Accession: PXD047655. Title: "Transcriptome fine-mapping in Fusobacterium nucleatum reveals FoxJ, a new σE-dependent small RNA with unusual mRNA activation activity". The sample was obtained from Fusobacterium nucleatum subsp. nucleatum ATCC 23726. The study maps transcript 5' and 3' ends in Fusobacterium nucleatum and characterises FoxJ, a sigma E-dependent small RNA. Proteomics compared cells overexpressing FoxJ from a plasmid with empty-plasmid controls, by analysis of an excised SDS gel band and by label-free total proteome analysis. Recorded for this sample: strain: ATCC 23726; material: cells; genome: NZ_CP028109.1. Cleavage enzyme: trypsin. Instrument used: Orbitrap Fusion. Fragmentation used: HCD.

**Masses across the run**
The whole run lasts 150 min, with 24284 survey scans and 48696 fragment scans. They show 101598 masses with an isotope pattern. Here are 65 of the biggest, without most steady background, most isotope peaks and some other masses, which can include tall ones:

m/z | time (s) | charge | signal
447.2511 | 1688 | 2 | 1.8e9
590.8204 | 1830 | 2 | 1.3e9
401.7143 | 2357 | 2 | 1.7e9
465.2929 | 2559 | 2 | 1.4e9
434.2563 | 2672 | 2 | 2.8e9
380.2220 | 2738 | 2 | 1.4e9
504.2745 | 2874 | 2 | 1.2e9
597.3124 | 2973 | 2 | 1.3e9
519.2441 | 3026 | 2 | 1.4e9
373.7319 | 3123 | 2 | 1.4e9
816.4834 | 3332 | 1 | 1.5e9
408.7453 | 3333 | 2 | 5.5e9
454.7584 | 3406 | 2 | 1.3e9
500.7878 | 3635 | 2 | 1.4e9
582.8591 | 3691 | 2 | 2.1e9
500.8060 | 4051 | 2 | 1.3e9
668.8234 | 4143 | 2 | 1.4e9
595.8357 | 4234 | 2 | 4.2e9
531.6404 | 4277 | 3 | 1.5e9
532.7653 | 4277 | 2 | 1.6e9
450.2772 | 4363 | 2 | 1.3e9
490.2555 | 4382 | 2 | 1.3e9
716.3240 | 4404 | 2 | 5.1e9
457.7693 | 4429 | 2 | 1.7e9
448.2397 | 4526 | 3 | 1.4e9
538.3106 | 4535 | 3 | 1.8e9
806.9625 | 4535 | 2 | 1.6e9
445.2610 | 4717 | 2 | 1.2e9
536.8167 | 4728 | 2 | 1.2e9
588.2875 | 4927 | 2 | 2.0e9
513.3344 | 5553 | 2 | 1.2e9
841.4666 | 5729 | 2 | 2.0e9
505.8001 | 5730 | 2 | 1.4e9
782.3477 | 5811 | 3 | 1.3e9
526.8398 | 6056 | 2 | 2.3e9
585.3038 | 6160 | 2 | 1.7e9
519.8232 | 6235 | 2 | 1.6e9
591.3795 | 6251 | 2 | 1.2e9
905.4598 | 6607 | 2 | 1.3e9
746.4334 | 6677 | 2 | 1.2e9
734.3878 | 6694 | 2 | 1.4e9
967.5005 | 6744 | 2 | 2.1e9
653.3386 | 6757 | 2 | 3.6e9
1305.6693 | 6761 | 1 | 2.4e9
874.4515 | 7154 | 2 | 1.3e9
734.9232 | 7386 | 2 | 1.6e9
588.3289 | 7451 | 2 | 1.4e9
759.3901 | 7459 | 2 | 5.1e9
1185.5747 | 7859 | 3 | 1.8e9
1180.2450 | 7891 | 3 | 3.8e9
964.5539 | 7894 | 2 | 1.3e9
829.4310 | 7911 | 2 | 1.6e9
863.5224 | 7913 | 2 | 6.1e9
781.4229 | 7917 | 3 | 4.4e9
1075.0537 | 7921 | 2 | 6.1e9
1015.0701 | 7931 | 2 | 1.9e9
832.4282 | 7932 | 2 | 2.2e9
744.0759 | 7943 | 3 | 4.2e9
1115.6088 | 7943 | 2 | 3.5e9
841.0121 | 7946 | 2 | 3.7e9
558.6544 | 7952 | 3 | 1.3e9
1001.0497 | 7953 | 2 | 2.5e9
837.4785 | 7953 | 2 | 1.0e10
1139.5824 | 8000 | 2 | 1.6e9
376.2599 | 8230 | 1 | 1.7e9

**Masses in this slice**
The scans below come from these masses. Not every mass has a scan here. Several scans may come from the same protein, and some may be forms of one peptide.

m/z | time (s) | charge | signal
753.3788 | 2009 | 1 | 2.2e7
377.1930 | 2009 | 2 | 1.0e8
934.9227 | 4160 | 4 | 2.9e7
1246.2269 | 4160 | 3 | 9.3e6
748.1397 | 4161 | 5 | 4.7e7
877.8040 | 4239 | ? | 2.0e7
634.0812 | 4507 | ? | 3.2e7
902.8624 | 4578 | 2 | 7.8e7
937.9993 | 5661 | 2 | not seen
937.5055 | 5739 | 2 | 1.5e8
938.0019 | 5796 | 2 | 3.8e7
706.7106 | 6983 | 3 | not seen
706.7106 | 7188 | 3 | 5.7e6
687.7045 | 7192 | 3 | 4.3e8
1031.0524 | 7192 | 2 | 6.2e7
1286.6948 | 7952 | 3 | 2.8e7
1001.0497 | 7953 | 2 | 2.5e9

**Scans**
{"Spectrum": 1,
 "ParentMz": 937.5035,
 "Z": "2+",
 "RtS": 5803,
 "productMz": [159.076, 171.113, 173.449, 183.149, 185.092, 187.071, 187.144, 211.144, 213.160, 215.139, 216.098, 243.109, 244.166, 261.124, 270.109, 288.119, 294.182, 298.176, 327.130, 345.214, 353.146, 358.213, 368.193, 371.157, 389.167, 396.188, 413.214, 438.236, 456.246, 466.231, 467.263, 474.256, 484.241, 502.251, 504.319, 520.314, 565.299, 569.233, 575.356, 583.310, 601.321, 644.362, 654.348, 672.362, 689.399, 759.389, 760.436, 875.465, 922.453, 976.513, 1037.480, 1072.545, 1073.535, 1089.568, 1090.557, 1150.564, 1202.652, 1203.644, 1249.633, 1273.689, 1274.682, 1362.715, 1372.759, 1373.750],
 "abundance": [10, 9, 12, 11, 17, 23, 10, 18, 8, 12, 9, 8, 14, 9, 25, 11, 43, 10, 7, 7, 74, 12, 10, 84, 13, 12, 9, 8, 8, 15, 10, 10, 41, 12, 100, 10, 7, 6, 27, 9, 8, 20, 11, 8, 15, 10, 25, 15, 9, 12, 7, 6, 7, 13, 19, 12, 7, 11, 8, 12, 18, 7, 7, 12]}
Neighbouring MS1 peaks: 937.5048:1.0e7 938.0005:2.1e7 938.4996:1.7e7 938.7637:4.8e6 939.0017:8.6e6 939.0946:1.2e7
Fragment assignments:
a(2) 159.076
int. VA 171.113
int. PI-28 183.149
b(2) 187.071
int. TI-28 187.144
int. PI 211.144
int. IV 213.160
int. TI 215.139
int. NT 216.098
b(3)-18 270.109
b(3) 288.119
y(2) 294.182
int. PIF 358.213
b(4)-18 371.157
b(4) 389.167
a(5) 474.256
b(5)-18 484.241
b(5) 502.251
y(4) 504.319
y(5) 575.356
b(6)-18 583.310
b(6) 601.321
a(7) 644.362
b(7)-18 654.348
b(7) 672.362
y(6) 689.399
y(7) 760.436
y(10)-17 1072.545
y(10) 1089.568
y(11) 1202.652
y(12) 1273.689
y(12) iso1 1274.682
y(13) 1372.759
Rank 1: DATTIVAINTNANAPIFK
Match probability: 99%
Lower-ranked matches: none in contention

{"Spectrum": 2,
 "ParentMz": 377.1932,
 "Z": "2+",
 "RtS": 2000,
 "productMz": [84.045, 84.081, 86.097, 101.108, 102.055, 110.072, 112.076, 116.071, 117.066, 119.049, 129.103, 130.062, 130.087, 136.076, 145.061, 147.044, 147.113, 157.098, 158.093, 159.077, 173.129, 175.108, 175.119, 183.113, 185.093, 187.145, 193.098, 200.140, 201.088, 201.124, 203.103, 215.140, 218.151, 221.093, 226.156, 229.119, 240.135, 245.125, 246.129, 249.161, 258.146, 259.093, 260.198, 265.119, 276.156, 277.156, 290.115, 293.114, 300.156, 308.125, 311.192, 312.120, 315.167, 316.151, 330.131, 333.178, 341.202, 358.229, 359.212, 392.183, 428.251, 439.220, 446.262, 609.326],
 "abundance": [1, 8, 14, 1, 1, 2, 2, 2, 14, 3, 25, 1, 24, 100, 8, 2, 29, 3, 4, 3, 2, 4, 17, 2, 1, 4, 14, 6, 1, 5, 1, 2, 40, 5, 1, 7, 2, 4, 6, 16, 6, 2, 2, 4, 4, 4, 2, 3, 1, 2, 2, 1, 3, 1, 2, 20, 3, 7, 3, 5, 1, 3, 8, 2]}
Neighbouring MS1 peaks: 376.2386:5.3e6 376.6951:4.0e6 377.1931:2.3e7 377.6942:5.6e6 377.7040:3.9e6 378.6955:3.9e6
Fragment assignments:
immonium K-17 84.081
immonium L/I 86.097
immonium K 101.108
a(2) 117.066
y(1)-18 129.103
y(1)-17 130.087
immonium Y 136.076
b(2) 145.061
y(1) 147.113
int. GY-28 193.098
y(2)-18 200.140
y(2)-17 201.124
y(2) 218.151
int. GY 221.093
int. ID 229.119
int. YI-28 249.161
int. YI 277.156
b(3)-18 290.115
int. IDA 300.156
b(3) 308.125
y(3)-18 315.167
y(3)-17 316.151
y(3) 333.178
int. YID 392.183
y(4)-18 428.251
y(4) 446.262
y(5) 609.326
Rank 1: SGYIDAK
Match probability: 99%
Lower-ranked matches: none in contention

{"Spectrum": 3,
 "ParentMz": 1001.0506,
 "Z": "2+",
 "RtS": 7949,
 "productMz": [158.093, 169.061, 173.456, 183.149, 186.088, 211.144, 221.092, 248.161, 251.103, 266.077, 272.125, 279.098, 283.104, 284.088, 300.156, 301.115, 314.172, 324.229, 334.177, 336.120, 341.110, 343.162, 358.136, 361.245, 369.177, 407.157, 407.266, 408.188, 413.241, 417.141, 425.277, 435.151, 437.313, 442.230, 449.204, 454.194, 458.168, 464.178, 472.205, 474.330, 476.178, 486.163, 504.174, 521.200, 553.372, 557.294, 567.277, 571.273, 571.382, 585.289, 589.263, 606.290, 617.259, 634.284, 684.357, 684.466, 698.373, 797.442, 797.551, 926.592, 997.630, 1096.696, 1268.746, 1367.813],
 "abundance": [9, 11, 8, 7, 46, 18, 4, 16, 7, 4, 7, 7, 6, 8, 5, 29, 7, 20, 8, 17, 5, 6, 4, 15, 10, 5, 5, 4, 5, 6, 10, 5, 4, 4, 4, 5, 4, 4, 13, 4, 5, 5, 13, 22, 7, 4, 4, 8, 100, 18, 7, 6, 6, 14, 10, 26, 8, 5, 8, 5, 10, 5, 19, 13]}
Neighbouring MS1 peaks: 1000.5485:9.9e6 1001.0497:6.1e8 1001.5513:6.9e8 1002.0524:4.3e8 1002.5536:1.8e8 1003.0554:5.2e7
Fragment assignments:
a(2) 158.093
b(2)-17 169.061
int. LP-28 183.149
b(2) 186.088
int. LP 211.144
int. YG 221.092
y(2) 248.161
int. DY-28 251.103
int. VGD 272.125
int. DY 279.098
b(3)-18 283.104
b(3)-17 284.088
int. VAE 300.156
b(3) 301.115
int. AEI 314.172
int. ILP 324.229
int. YGI 334.177
int. DYG 336.120
int. GDVA 343.162
y(3) 361.245
int. ADYG 407.157
int. VAEI 413.241
int. PLLT 425.277
int. ILPL 437.313
int. DYGI 449.204
b(4) 464.178
y(4) 474.330
b(5)-17 504.174
b(5) 521.200
y(5)-18 553.372
y(5) 571.382
a(6) 606.290
b(6)-17 617.259
b(6) 634.284
y(6) 684.466
y(7) 797.551
y(8) 926.592
y(9) 997.630
y(10) 1096.696
y(12) 1268.746
y(13) 1367.813
Rank 1: NADYGIVGDVAEILPLLTK
Match probability: 99%
Lower-ranked matches: none in contention

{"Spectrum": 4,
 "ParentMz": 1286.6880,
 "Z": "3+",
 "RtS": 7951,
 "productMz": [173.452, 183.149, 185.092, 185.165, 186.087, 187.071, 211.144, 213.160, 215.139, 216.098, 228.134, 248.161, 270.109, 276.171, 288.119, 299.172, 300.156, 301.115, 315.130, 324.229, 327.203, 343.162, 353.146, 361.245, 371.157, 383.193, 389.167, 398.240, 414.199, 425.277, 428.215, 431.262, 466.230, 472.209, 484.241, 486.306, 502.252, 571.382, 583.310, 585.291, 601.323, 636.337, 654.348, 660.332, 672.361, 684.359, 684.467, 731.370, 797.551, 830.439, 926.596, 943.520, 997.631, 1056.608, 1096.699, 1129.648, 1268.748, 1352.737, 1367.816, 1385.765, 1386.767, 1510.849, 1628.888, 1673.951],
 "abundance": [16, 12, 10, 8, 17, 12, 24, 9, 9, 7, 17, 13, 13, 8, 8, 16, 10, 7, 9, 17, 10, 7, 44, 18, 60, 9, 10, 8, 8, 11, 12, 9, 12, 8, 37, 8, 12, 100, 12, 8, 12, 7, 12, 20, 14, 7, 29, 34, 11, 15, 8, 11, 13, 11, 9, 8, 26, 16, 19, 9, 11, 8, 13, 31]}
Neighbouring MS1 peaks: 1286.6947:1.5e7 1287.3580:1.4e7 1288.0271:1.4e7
Fragment assignments:
int. PI-28 183.149
int. IV-28 185.165
int. NA 186.087
b(2) 187.071
int. PI 211.144
int. IV 213.160
int. TI 215.139
int. NT 216.098
int. IN 228.134
y(2) 248.161
b(3)-18 270.109
int. FK 276.171
b(3) 288.119
int. AIN 299.172
int. VAE 300.156
int. NAN(deam) 301.115
int. ILP 324.229
int. GIVG 327.203
int. GDVA 343.162
y(3) 361.245
b(4)-18 371.157
b(4) 389.167
int. VAIN 398.240
int. PLLT 425.277
b(5)-18 484.241
int. PIFK 486.306
b(5) 502.252
y(5) 571.382
b(6)-18 583.310
b(6) 601.323
b(7)-18 654.348
b(7) 672.361
y(6) 684.467
y(7) 797.551
y(8) 926.596
y(9) 997.631
y(10) 1096.699
y(12) 1268.748
y(13) 1367.816
y(31)^2+ 1628.888
Rank 1: DATTIVAINTNAN(deam)APIFKNADYGIVGDVAEILPLLTK with an M+1 precursor
Match probability: 25%
Lower-ranked matches: DATTIVAIN(deam)TNANAPIFKNADYGIVGDVAEILPLLTK with an M+1 precursor - 20%; DATTIVAINTNANAPIFKN(deam)ADYGIVGDVAEILPLLTK with an M+1 precursor - 20%; DATTIVAINTN(deam)ANAPIFKNADYGIVGDVAEILPLLTK with an M+1 precursor - 20%

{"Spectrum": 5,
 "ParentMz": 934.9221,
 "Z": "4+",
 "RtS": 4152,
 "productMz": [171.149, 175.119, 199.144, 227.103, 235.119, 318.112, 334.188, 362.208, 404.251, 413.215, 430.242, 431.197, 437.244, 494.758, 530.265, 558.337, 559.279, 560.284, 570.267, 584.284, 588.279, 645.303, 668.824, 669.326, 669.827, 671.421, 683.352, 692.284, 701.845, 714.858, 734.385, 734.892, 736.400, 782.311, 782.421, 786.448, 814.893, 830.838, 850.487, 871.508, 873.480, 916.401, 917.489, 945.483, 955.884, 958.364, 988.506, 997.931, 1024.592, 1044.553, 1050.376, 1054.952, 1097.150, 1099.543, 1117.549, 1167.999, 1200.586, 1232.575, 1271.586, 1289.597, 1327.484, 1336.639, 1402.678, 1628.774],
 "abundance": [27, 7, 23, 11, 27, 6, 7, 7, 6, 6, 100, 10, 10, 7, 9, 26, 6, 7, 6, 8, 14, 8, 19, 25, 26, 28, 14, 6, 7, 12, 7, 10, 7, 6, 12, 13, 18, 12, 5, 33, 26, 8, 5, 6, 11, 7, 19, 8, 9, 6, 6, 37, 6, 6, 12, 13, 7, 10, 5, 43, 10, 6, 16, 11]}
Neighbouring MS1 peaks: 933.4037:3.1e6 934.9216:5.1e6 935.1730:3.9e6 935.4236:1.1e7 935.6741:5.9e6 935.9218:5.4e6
Fragment assignments:
a(2) 171.149
y(1) 175.119
b(2) 199.144
int. PE 227.103
int. PH 235.119
int. PHV 334.188
b(3) 362.208
y(4)-17 413.215
y(4) 430.242
y(8)^2+ 437.244
y(9)^2+ 494.758
y(5) 558.337
y(10)^2+ 559.279
y(12)^2+ 645.303
y(6) 671.421
b(6) 683.352
y(13)^2+ 701.845
b(7) 782.421
y(7) 786.448
y(15)^2+ 814.893
y(8) 873.480
b(16)^2+ 916.401
a(8) 917.489
b(8) 945.483
y(9) 988.506
b(17)^2+ 997.931
b(9) 1044.553
b(18)^2+ 1054.952
y(10)-18 1099.543
y(10) 1117.549
b(20)^2+ 1167.999
y(11) 1232.575
y(12)-18 1271.586
y(12) 1289.597
y(13) 1402.678
y(15) 1628.774
Rank 1: VVYSPHVYVC(cam)SGC(cam)GHEYNPEIGDEDSDIKPGTR
Match probability: 99%
Lower-ranked matches: none in contention

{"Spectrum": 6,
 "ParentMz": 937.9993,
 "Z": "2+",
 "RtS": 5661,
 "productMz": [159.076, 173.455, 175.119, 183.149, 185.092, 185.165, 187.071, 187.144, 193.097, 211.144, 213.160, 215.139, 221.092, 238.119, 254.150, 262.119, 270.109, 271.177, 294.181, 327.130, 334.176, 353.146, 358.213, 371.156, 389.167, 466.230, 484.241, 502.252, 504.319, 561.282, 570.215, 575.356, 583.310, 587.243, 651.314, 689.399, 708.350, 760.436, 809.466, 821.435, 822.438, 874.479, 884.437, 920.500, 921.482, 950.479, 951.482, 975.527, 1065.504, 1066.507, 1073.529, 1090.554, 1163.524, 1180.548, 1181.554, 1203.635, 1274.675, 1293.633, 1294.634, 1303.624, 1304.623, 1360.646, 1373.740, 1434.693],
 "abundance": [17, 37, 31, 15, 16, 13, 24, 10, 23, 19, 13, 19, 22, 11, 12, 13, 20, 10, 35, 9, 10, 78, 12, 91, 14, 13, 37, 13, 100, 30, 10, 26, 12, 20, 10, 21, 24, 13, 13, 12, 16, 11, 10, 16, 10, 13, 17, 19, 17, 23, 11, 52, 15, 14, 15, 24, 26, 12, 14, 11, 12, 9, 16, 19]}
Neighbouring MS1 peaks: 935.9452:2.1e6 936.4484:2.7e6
Compared with scan 1, this peptide measures about 0.99 Da heavier. Recurring here: scan 1's b(2), b(4), b(5), y(2), y(4), y(5), y(6) and y(7). Shifted by that mass: scan 1's y(10) to 1090.554, y(11) to 1203.635, y(12) to 1274.675, y(13) to 1373.740.
Fragment assignments:
a(2) 159.076
int. PI-28 183.149
int. IV-28 185.165
b(2) 187.071
int. TI-28 187.144
int. PI 211.144
int. IV 213.160
int. TI 215.139
b(3)-18 270.109
y(2) 294.181
int. PIF 358.213
b(4)-18 371.156
b(4) 389.167
b(5)-18 484.241
b(5) 502.252
y(4) 504.319
y(5) 575.356
b(6)-18 583.310
y(6) 689.399
y(7) 760.436
y(8) 874.479
y(9) 975.527
y(10)-17 1073.529
y(10) 1090.554
y(11) 1203.635
y(12) 1274.675
y(13) 1373.740
Rank 1: DATTIVAIN(deam)TNANAPIFK
Match probability: 99%
Lower-ranked matches: none in contention

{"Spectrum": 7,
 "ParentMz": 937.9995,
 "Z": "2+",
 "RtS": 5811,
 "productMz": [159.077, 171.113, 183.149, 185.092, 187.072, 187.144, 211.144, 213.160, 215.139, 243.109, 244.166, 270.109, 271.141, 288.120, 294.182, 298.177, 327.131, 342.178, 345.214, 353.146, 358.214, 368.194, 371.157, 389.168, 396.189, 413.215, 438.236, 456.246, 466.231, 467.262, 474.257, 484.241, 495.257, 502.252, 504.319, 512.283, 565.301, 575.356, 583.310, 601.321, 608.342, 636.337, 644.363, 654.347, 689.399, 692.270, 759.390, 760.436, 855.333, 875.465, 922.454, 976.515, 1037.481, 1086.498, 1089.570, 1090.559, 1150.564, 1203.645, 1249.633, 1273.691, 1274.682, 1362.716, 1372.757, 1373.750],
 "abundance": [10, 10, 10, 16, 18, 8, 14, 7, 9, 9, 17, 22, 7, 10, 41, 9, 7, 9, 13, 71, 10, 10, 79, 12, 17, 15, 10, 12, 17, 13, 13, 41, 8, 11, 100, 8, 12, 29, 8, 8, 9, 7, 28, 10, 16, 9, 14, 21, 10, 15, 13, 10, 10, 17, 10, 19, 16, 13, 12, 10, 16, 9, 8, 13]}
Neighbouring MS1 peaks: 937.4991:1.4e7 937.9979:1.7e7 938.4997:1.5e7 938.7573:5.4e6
The same precursor as scan 6, but 3 min later. A modification may sit on another residue here, which would move the fragments between the two sites. Recurring here: scan 6's y(4), y(5), y(6), y(7), y(10), y(11), y(12) and y(13).
Fragment assignments:
a(2) 159.077
int. VA 171.113
int. PI-28 183.149
b(2) 187.072
int. TI-28 187.144
int. PI 211.144
int. IV 213.160
int. TI 215.139
b(3)-18 270.109
b(3) 288.120
y(2) 294.182
int. PIF 358.214
b(4)-18 371.157
b(4) 389.168
a(5) 474.257
b(5)-18 484.241
b(5) 502.252
y(4) 504.319
y(5) 575.356
b(6)-18 583.310
b(6) 601.321
b(7)-18 654.347
y(6) 689.399
y(7) 760.436
y(8) 875.465
y(9) 976.515
y(10) 1090.559
y(11) 1203.645
y(12) 1274.682
y(13) 1373.750
Rank 1: DATTIVAINTN(deam)ANAPIFK
Match probability: 99%
Lower-ranked matches: none in contention

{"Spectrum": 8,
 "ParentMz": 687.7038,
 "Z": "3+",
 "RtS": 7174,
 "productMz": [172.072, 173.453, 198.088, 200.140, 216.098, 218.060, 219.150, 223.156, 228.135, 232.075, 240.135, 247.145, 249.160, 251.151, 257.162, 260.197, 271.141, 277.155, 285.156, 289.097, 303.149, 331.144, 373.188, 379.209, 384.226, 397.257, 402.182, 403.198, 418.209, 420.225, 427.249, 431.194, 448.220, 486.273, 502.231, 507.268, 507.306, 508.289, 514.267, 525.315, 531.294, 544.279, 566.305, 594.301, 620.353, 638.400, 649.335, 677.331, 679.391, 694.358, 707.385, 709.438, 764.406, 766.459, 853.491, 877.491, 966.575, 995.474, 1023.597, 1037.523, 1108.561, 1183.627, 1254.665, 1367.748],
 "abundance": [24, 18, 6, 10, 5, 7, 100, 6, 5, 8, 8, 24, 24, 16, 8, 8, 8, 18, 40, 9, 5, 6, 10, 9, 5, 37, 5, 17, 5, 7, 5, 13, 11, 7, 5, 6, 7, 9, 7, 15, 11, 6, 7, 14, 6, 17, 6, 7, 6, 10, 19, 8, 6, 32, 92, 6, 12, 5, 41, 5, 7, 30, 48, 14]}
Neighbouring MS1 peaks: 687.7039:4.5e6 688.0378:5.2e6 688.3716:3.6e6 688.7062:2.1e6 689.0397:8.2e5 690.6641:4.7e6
Fragment assignments:
int. GN 172.072
int. SGA-18 198.088
int. NL-28 200.140
int. SGA 216.098
int. C(cam)G 218.060
a(2) 219.150
int. HL-28 223.156
int. NL 228.135
int. AC(cam) 232.075
b(2) 247.145
int. LY-28 249.160
int. HL 251.151
y(2) 260.197
int. VGN 271.141
int. LY 277.155
int. GNL 285.156
int. AC(cam)G 289.097
int. C(cam)GI 331.144
int. LQH 379.209
int. VGNL 384.226
y(3) 397.257
int. IAC(cam)G 402.182
b(4) 418.209
y(8)^2+ 427.249
int. GNLY 448.220
y(4)-18 507.306
y(4)-17 508.289
b(5)-17 514.267
y(4) 525.315
b(5) 531.294
y(5) 638.400
b(6)-17 677.331
b(6) 694.358
y(6) 709.438
y(7) 766.459
y(8) 853.491
y(9) 966.575
y(10) 1023.597
y(11) 1183.627
y(12) 1254.665
y(13) 1367.748
Rank 1: FVGNLYIAC(cam)GISGALQHLK
Match probability: 99%
Lower-ranked matches: none in contention

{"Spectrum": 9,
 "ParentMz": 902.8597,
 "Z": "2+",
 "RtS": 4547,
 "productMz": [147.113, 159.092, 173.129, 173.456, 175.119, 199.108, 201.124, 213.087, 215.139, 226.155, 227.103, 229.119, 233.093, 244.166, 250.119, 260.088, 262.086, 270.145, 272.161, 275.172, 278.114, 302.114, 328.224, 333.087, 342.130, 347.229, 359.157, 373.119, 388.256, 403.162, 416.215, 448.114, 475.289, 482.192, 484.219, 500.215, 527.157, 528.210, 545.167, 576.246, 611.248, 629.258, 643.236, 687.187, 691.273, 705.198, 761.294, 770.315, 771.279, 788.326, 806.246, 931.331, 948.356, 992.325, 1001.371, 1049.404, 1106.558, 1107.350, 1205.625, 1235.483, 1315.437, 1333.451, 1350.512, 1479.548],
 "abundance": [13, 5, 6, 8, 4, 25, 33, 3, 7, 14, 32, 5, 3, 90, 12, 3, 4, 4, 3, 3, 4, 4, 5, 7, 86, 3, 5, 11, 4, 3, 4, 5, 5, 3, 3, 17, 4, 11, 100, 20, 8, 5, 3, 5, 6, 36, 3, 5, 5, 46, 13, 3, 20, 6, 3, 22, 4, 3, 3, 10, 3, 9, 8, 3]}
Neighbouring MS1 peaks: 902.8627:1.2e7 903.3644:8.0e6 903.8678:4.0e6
Fragment assignments:
y(1) 147.113
immonium W 159.092
a(2) 201.124
y(2)-18 226.155
b(2) 229.119
y(2) 244.166
int. DC(cam)G 333.087
int. PED 342.130
int. C(cam)PD 373.119
int. DWT 403.162
y(4) 416.215
int. DC(cam)GD 448.114
int. PEDW 528.210
int. PDC(cam)GD 545.167
y(5) 576.246
int. PEDWT 629.258
y(6) 691.273
y(7)-18 770.315
y(7) 788.326
y(8)-17 931.331
y(8) 948.356
y(9) 1049.404
y(10) 1235.483
y(11) 1350.512
y(12) 1479.548
Rank 1: DLPEDWTC(cam)PDC(cam)GDPK
Match probability: 99%
Lower-ranked matches: none in contention

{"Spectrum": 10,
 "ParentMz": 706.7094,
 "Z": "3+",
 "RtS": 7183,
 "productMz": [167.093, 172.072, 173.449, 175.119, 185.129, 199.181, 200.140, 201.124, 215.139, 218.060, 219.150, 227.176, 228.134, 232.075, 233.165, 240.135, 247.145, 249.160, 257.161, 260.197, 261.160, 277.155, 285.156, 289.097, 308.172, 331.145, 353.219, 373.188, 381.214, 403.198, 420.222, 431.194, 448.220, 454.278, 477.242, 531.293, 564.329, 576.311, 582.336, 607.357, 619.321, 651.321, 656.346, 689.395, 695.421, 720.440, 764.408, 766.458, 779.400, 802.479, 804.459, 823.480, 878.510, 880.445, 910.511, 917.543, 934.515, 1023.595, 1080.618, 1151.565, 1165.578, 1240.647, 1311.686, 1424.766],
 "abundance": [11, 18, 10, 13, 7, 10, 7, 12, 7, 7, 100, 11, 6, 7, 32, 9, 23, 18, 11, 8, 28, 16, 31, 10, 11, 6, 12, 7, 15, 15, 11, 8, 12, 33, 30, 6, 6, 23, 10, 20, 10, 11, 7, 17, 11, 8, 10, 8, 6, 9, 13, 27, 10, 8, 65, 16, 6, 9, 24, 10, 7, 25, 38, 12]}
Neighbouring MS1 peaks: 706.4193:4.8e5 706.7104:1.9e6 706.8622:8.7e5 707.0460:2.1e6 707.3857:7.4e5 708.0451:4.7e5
Relative to scan 8, this peptide measures about 57.02 Da heavier. Shared peaks include that scan's b(2), b(5) and y(2). Moved by the same mass: that scan's y(3) to 454.278, y(4) to 582.336, y(5) to 695.421, y(6) to 766.458, y(7) to 823.480.
Fragment assignments:
int. GN 172.072
int. IA 185.129
int. NL-28 200.140
int. IS 201.124
int. C(cam)G 218.060
a(2) 219.150
int. NL 228.134
int. AC(cam) 232.075
b(2) 247.145
int. LY-28 249.160
y(2) 260.197
int. LY 277.155
int. GNL 285.156
int. AC(cam)G 289.097
int. H(cam)L 308.172
int. C(cam)GI 331.145
int. GNLY 448.220
y(3) 454.278
b(5) 531.293
y(4)-18 564.329
y(4) 582.336
y(12)^2+ 656.346
y(5) 695.421
y(6) 766.458
y(7) 823.480
y(8) 910.511
y(9) 1023.595
y(10) 1080.618
y(11) 1240.647
y(12) 1311.686
y(13) 1424.766
Rank 1: FVGNLYIAC(cam)GISGALQH(cam)LK
Match probability: 90%
Lower-ranked matches: none in contention

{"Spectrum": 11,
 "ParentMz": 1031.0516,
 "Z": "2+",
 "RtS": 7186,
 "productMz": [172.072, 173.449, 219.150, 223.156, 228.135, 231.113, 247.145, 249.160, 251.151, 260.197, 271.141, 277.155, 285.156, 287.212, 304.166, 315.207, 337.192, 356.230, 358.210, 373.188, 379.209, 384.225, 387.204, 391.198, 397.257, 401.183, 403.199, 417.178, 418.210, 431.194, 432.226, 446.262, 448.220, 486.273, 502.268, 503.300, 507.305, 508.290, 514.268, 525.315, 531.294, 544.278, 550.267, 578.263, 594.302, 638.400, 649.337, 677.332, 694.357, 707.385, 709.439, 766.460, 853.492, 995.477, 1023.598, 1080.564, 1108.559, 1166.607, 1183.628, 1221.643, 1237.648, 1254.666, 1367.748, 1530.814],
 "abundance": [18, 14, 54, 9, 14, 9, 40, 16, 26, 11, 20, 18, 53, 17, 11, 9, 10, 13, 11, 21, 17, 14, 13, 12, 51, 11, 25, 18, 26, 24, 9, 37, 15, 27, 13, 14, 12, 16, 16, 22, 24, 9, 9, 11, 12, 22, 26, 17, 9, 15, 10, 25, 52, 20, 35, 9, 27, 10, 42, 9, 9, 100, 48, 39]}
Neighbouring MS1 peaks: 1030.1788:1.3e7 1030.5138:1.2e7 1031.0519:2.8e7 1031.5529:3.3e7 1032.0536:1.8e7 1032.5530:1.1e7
Same neutral mass as scan 8, in a different charge state and at about the same time. Recurring here: scan 8's y(5), y(6), y(7), y(8), y(10), y(11), y(12) and y(13).
Fragment assignments:
int. GN 172.072
a(2) 219.150
int. HL-28 223.156
int. NL 228.135
b(2) 247.145
int. LY-28 249.160
int. HL 251.151
y(2) 260.197
int. VGN 271.141
int. LY 277.155
int. GNL 285.156
b(3) 304.166
int. LQH 379.209
int. VGNL 384.225
int. NLY 391.198
y(3) 397.257
b(4)-17 401.183
b(4) 418.210
int. GNLY 448.220
y(10)-18^2+ 503.300
y(4)-18 507.305
y(4)-17 508.290
b(5)-17 514.268
y(4) 525.315
b(5) 531.294
y(5) 638.400
b(6)-17 677.332
b(6) 694.357
y(6) 709.439
y(7) 766.460
y(8) 853.492
y(10) 1023.598
y(11)-17 1166.607
y(11) 1183.628
y(12)-17 1237.648
y(12) 1254.666
y(13) 1367.748
y(14) 1530.814
Rank 1: FVGNLYIAC(cam)GISGALQHLK
Match probability: 99%
Lower-ranked matches: none in contention

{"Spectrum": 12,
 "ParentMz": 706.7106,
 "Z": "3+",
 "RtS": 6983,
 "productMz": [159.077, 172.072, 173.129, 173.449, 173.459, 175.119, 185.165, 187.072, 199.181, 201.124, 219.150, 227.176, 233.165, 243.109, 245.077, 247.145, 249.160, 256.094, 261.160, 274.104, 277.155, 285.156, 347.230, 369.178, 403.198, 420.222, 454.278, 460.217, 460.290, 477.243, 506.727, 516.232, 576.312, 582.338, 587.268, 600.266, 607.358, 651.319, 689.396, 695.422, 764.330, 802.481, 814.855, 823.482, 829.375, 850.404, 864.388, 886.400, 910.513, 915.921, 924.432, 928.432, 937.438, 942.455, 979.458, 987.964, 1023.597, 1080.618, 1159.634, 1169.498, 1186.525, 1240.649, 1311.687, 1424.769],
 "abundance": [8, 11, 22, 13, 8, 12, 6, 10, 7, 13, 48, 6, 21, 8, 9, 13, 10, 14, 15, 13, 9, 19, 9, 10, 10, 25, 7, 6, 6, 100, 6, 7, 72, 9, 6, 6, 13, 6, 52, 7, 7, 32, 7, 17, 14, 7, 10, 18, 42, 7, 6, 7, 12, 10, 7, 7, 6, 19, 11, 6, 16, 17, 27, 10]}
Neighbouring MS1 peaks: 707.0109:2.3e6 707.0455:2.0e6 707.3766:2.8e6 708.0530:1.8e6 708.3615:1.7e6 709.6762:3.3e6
The same precursor as scan 10, but 3 min earlier. The peaks in common include that scan's y(5), y(7), y(8), y(9), y(10), y(11), y(12) and y(13).
Fragment assignments:
a(2) 219.150
b(2) 247.145
int. GNL 285.156
y(3) 454.278
y(4) 582.338
y(5) 695.422
y(7) 823.482
y(8) 910.513
y(9) 1023.597
y(10) 1080.618
y(11) 1240.649
y(12) 1311.687
y(13) 1424.769
Rank 1: FVGNLYIAC(cam)GISGALQH(cam)LK
Match probability: 70%
Lower-ranked matches: none in contention

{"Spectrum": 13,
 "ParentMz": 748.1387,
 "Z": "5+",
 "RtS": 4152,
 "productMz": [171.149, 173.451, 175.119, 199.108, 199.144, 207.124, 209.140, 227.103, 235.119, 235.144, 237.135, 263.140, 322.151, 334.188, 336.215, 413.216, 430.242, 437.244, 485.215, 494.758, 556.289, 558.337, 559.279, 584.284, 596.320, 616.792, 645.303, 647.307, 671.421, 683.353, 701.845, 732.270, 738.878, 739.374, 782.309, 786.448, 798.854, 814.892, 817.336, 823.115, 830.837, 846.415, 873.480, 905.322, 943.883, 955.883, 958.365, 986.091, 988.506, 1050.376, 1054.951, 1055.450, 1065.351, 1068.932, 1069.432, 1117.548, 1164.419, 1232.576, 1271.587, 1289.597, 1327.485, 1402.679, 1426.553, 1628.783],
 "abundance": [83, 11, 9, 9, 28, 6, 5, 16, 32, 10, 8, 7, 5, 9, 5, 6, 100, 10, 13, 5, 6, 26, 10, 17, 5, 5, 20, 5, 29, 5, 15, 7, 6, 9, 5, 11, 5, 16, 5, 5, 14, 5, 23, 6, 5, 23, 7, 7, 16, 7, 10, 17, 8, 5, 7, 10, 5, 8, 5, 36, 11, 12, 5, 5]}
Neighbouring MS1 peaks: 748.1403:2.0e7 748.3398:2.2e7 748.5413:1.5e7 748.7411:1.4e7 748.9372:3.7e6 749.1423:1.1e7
The same neutral mass as scan 5, in a different charge state and at about the same time. The peaks in common include that scan's y(10)^2+, y(11), y(12), y(12)^2+, y(13), y(13)^2+, y(15) and y(15)^2+.
Fragment assignments:
a(2) 171.149
y(1) 175.119
int. PE-28 199.108
b(2) 199.144
int. PH-28 207.124
int. HV-28 209.140
int. PE 227.103
int. PH 235.119
int. VY-28 235.144
int. HV 237.135
int. VY 263.140
int. SPH 322.151
int. PHV 334.188
y(6)^2+ 336.215
y(4)-17 413.216
y(4) 430.242
y(8)^2+ 437.244
int. YSPH 485.215
y(9)^2+ 494.758
y(5) 558.337
y(10)^2+ 559.279
int. PHVYV 596.320
y(11)^2+ 616.792
y(12)^2+ 645.303
y(6) 671.421
b(6) 683.353
y(13)^2+ 701.845
y(7) 786.448
y(15)^2+ 814.892
y(8) 873.480
y(9) 988.506
b(18)^2+ 1054.951
b(18)^2+ iso1 1055.450
y(10) 1117.548
y(11) 1232.576
y(12)-18 1271.587
y(12) 1289.597
y(13) 1402.679
y(15) 1628.783
Rank 1: VVYSPHVYVC(cam)SGC(cam)GHEYNPEIGDEDSDIKPGTR
Match probability: 90%
Lower-ranked matches: none in contention

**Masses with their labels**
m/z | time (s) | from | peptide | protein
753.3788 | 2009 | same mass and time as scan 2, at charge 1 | SGYIDAK | bcd
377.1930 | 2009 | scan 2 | SGYIDAK | bcd
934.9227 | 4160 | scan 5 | VVYSPHVYVC(cam)SGC(cam)GHEYNPEIGDEDSDIKPGTR | bcd
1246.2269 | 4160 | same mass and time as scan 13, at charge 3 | VVYSPHVYVC(cam)SGC(cam)GHEYNPEIGDEDSDIKPGTR | bcd
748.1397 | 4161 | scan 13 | VVYSPHVYVC(cam)SGC(cam)GHEYNPEIGDEDSDIKPGTR | bcd
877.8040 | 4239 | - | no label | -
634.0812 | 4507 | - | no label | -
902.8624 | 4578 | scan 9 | DLPEDWTC(cam)PDC(cam)GDPK | bcd
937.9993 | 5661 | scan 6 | DATTIVAIN(deam)TNANAPIFK | bcd
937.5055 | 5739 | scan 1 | DATTIVAINTNANAPIFK | bcd
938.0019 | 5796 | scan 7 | DATTIVAINTN(deam)ANAPIFK | bcd
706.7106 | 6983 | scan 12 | FVGNLYIAC(cam)GISGALQH(cam)LK (uncertain) | bcd, if the peptide is right
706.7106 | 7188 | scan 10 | FVGNLYIAC(cam)GISGALQH(cam)LK | bcd
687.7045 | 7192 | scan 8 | FVGNLYIAC(cam)GISGALQHLK | bcd
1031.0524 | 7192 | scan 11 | FVGNLYIAC(cam)GISGALQHLK | bcd
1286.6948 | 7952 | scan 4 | DATTIVAINTNAN(deam)APIFKNADYGIVGDVAEILPLLTK with an M+1 precursor (uncertain) | bcd
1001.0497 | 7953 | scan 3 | NADYGIVGDVAEILPLLTK | bcd

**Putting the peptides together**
- Scans 1, 2, 3, 4, 5, 6, 7, 8, 9, 10, 11 and 13: 7 peptides of Rubredoxin (bcd, D5RDA0). These scans cover residues 498-516, 520-556, 580-612 and 615-636 of its 636 residues. Scan 12 may belong here too.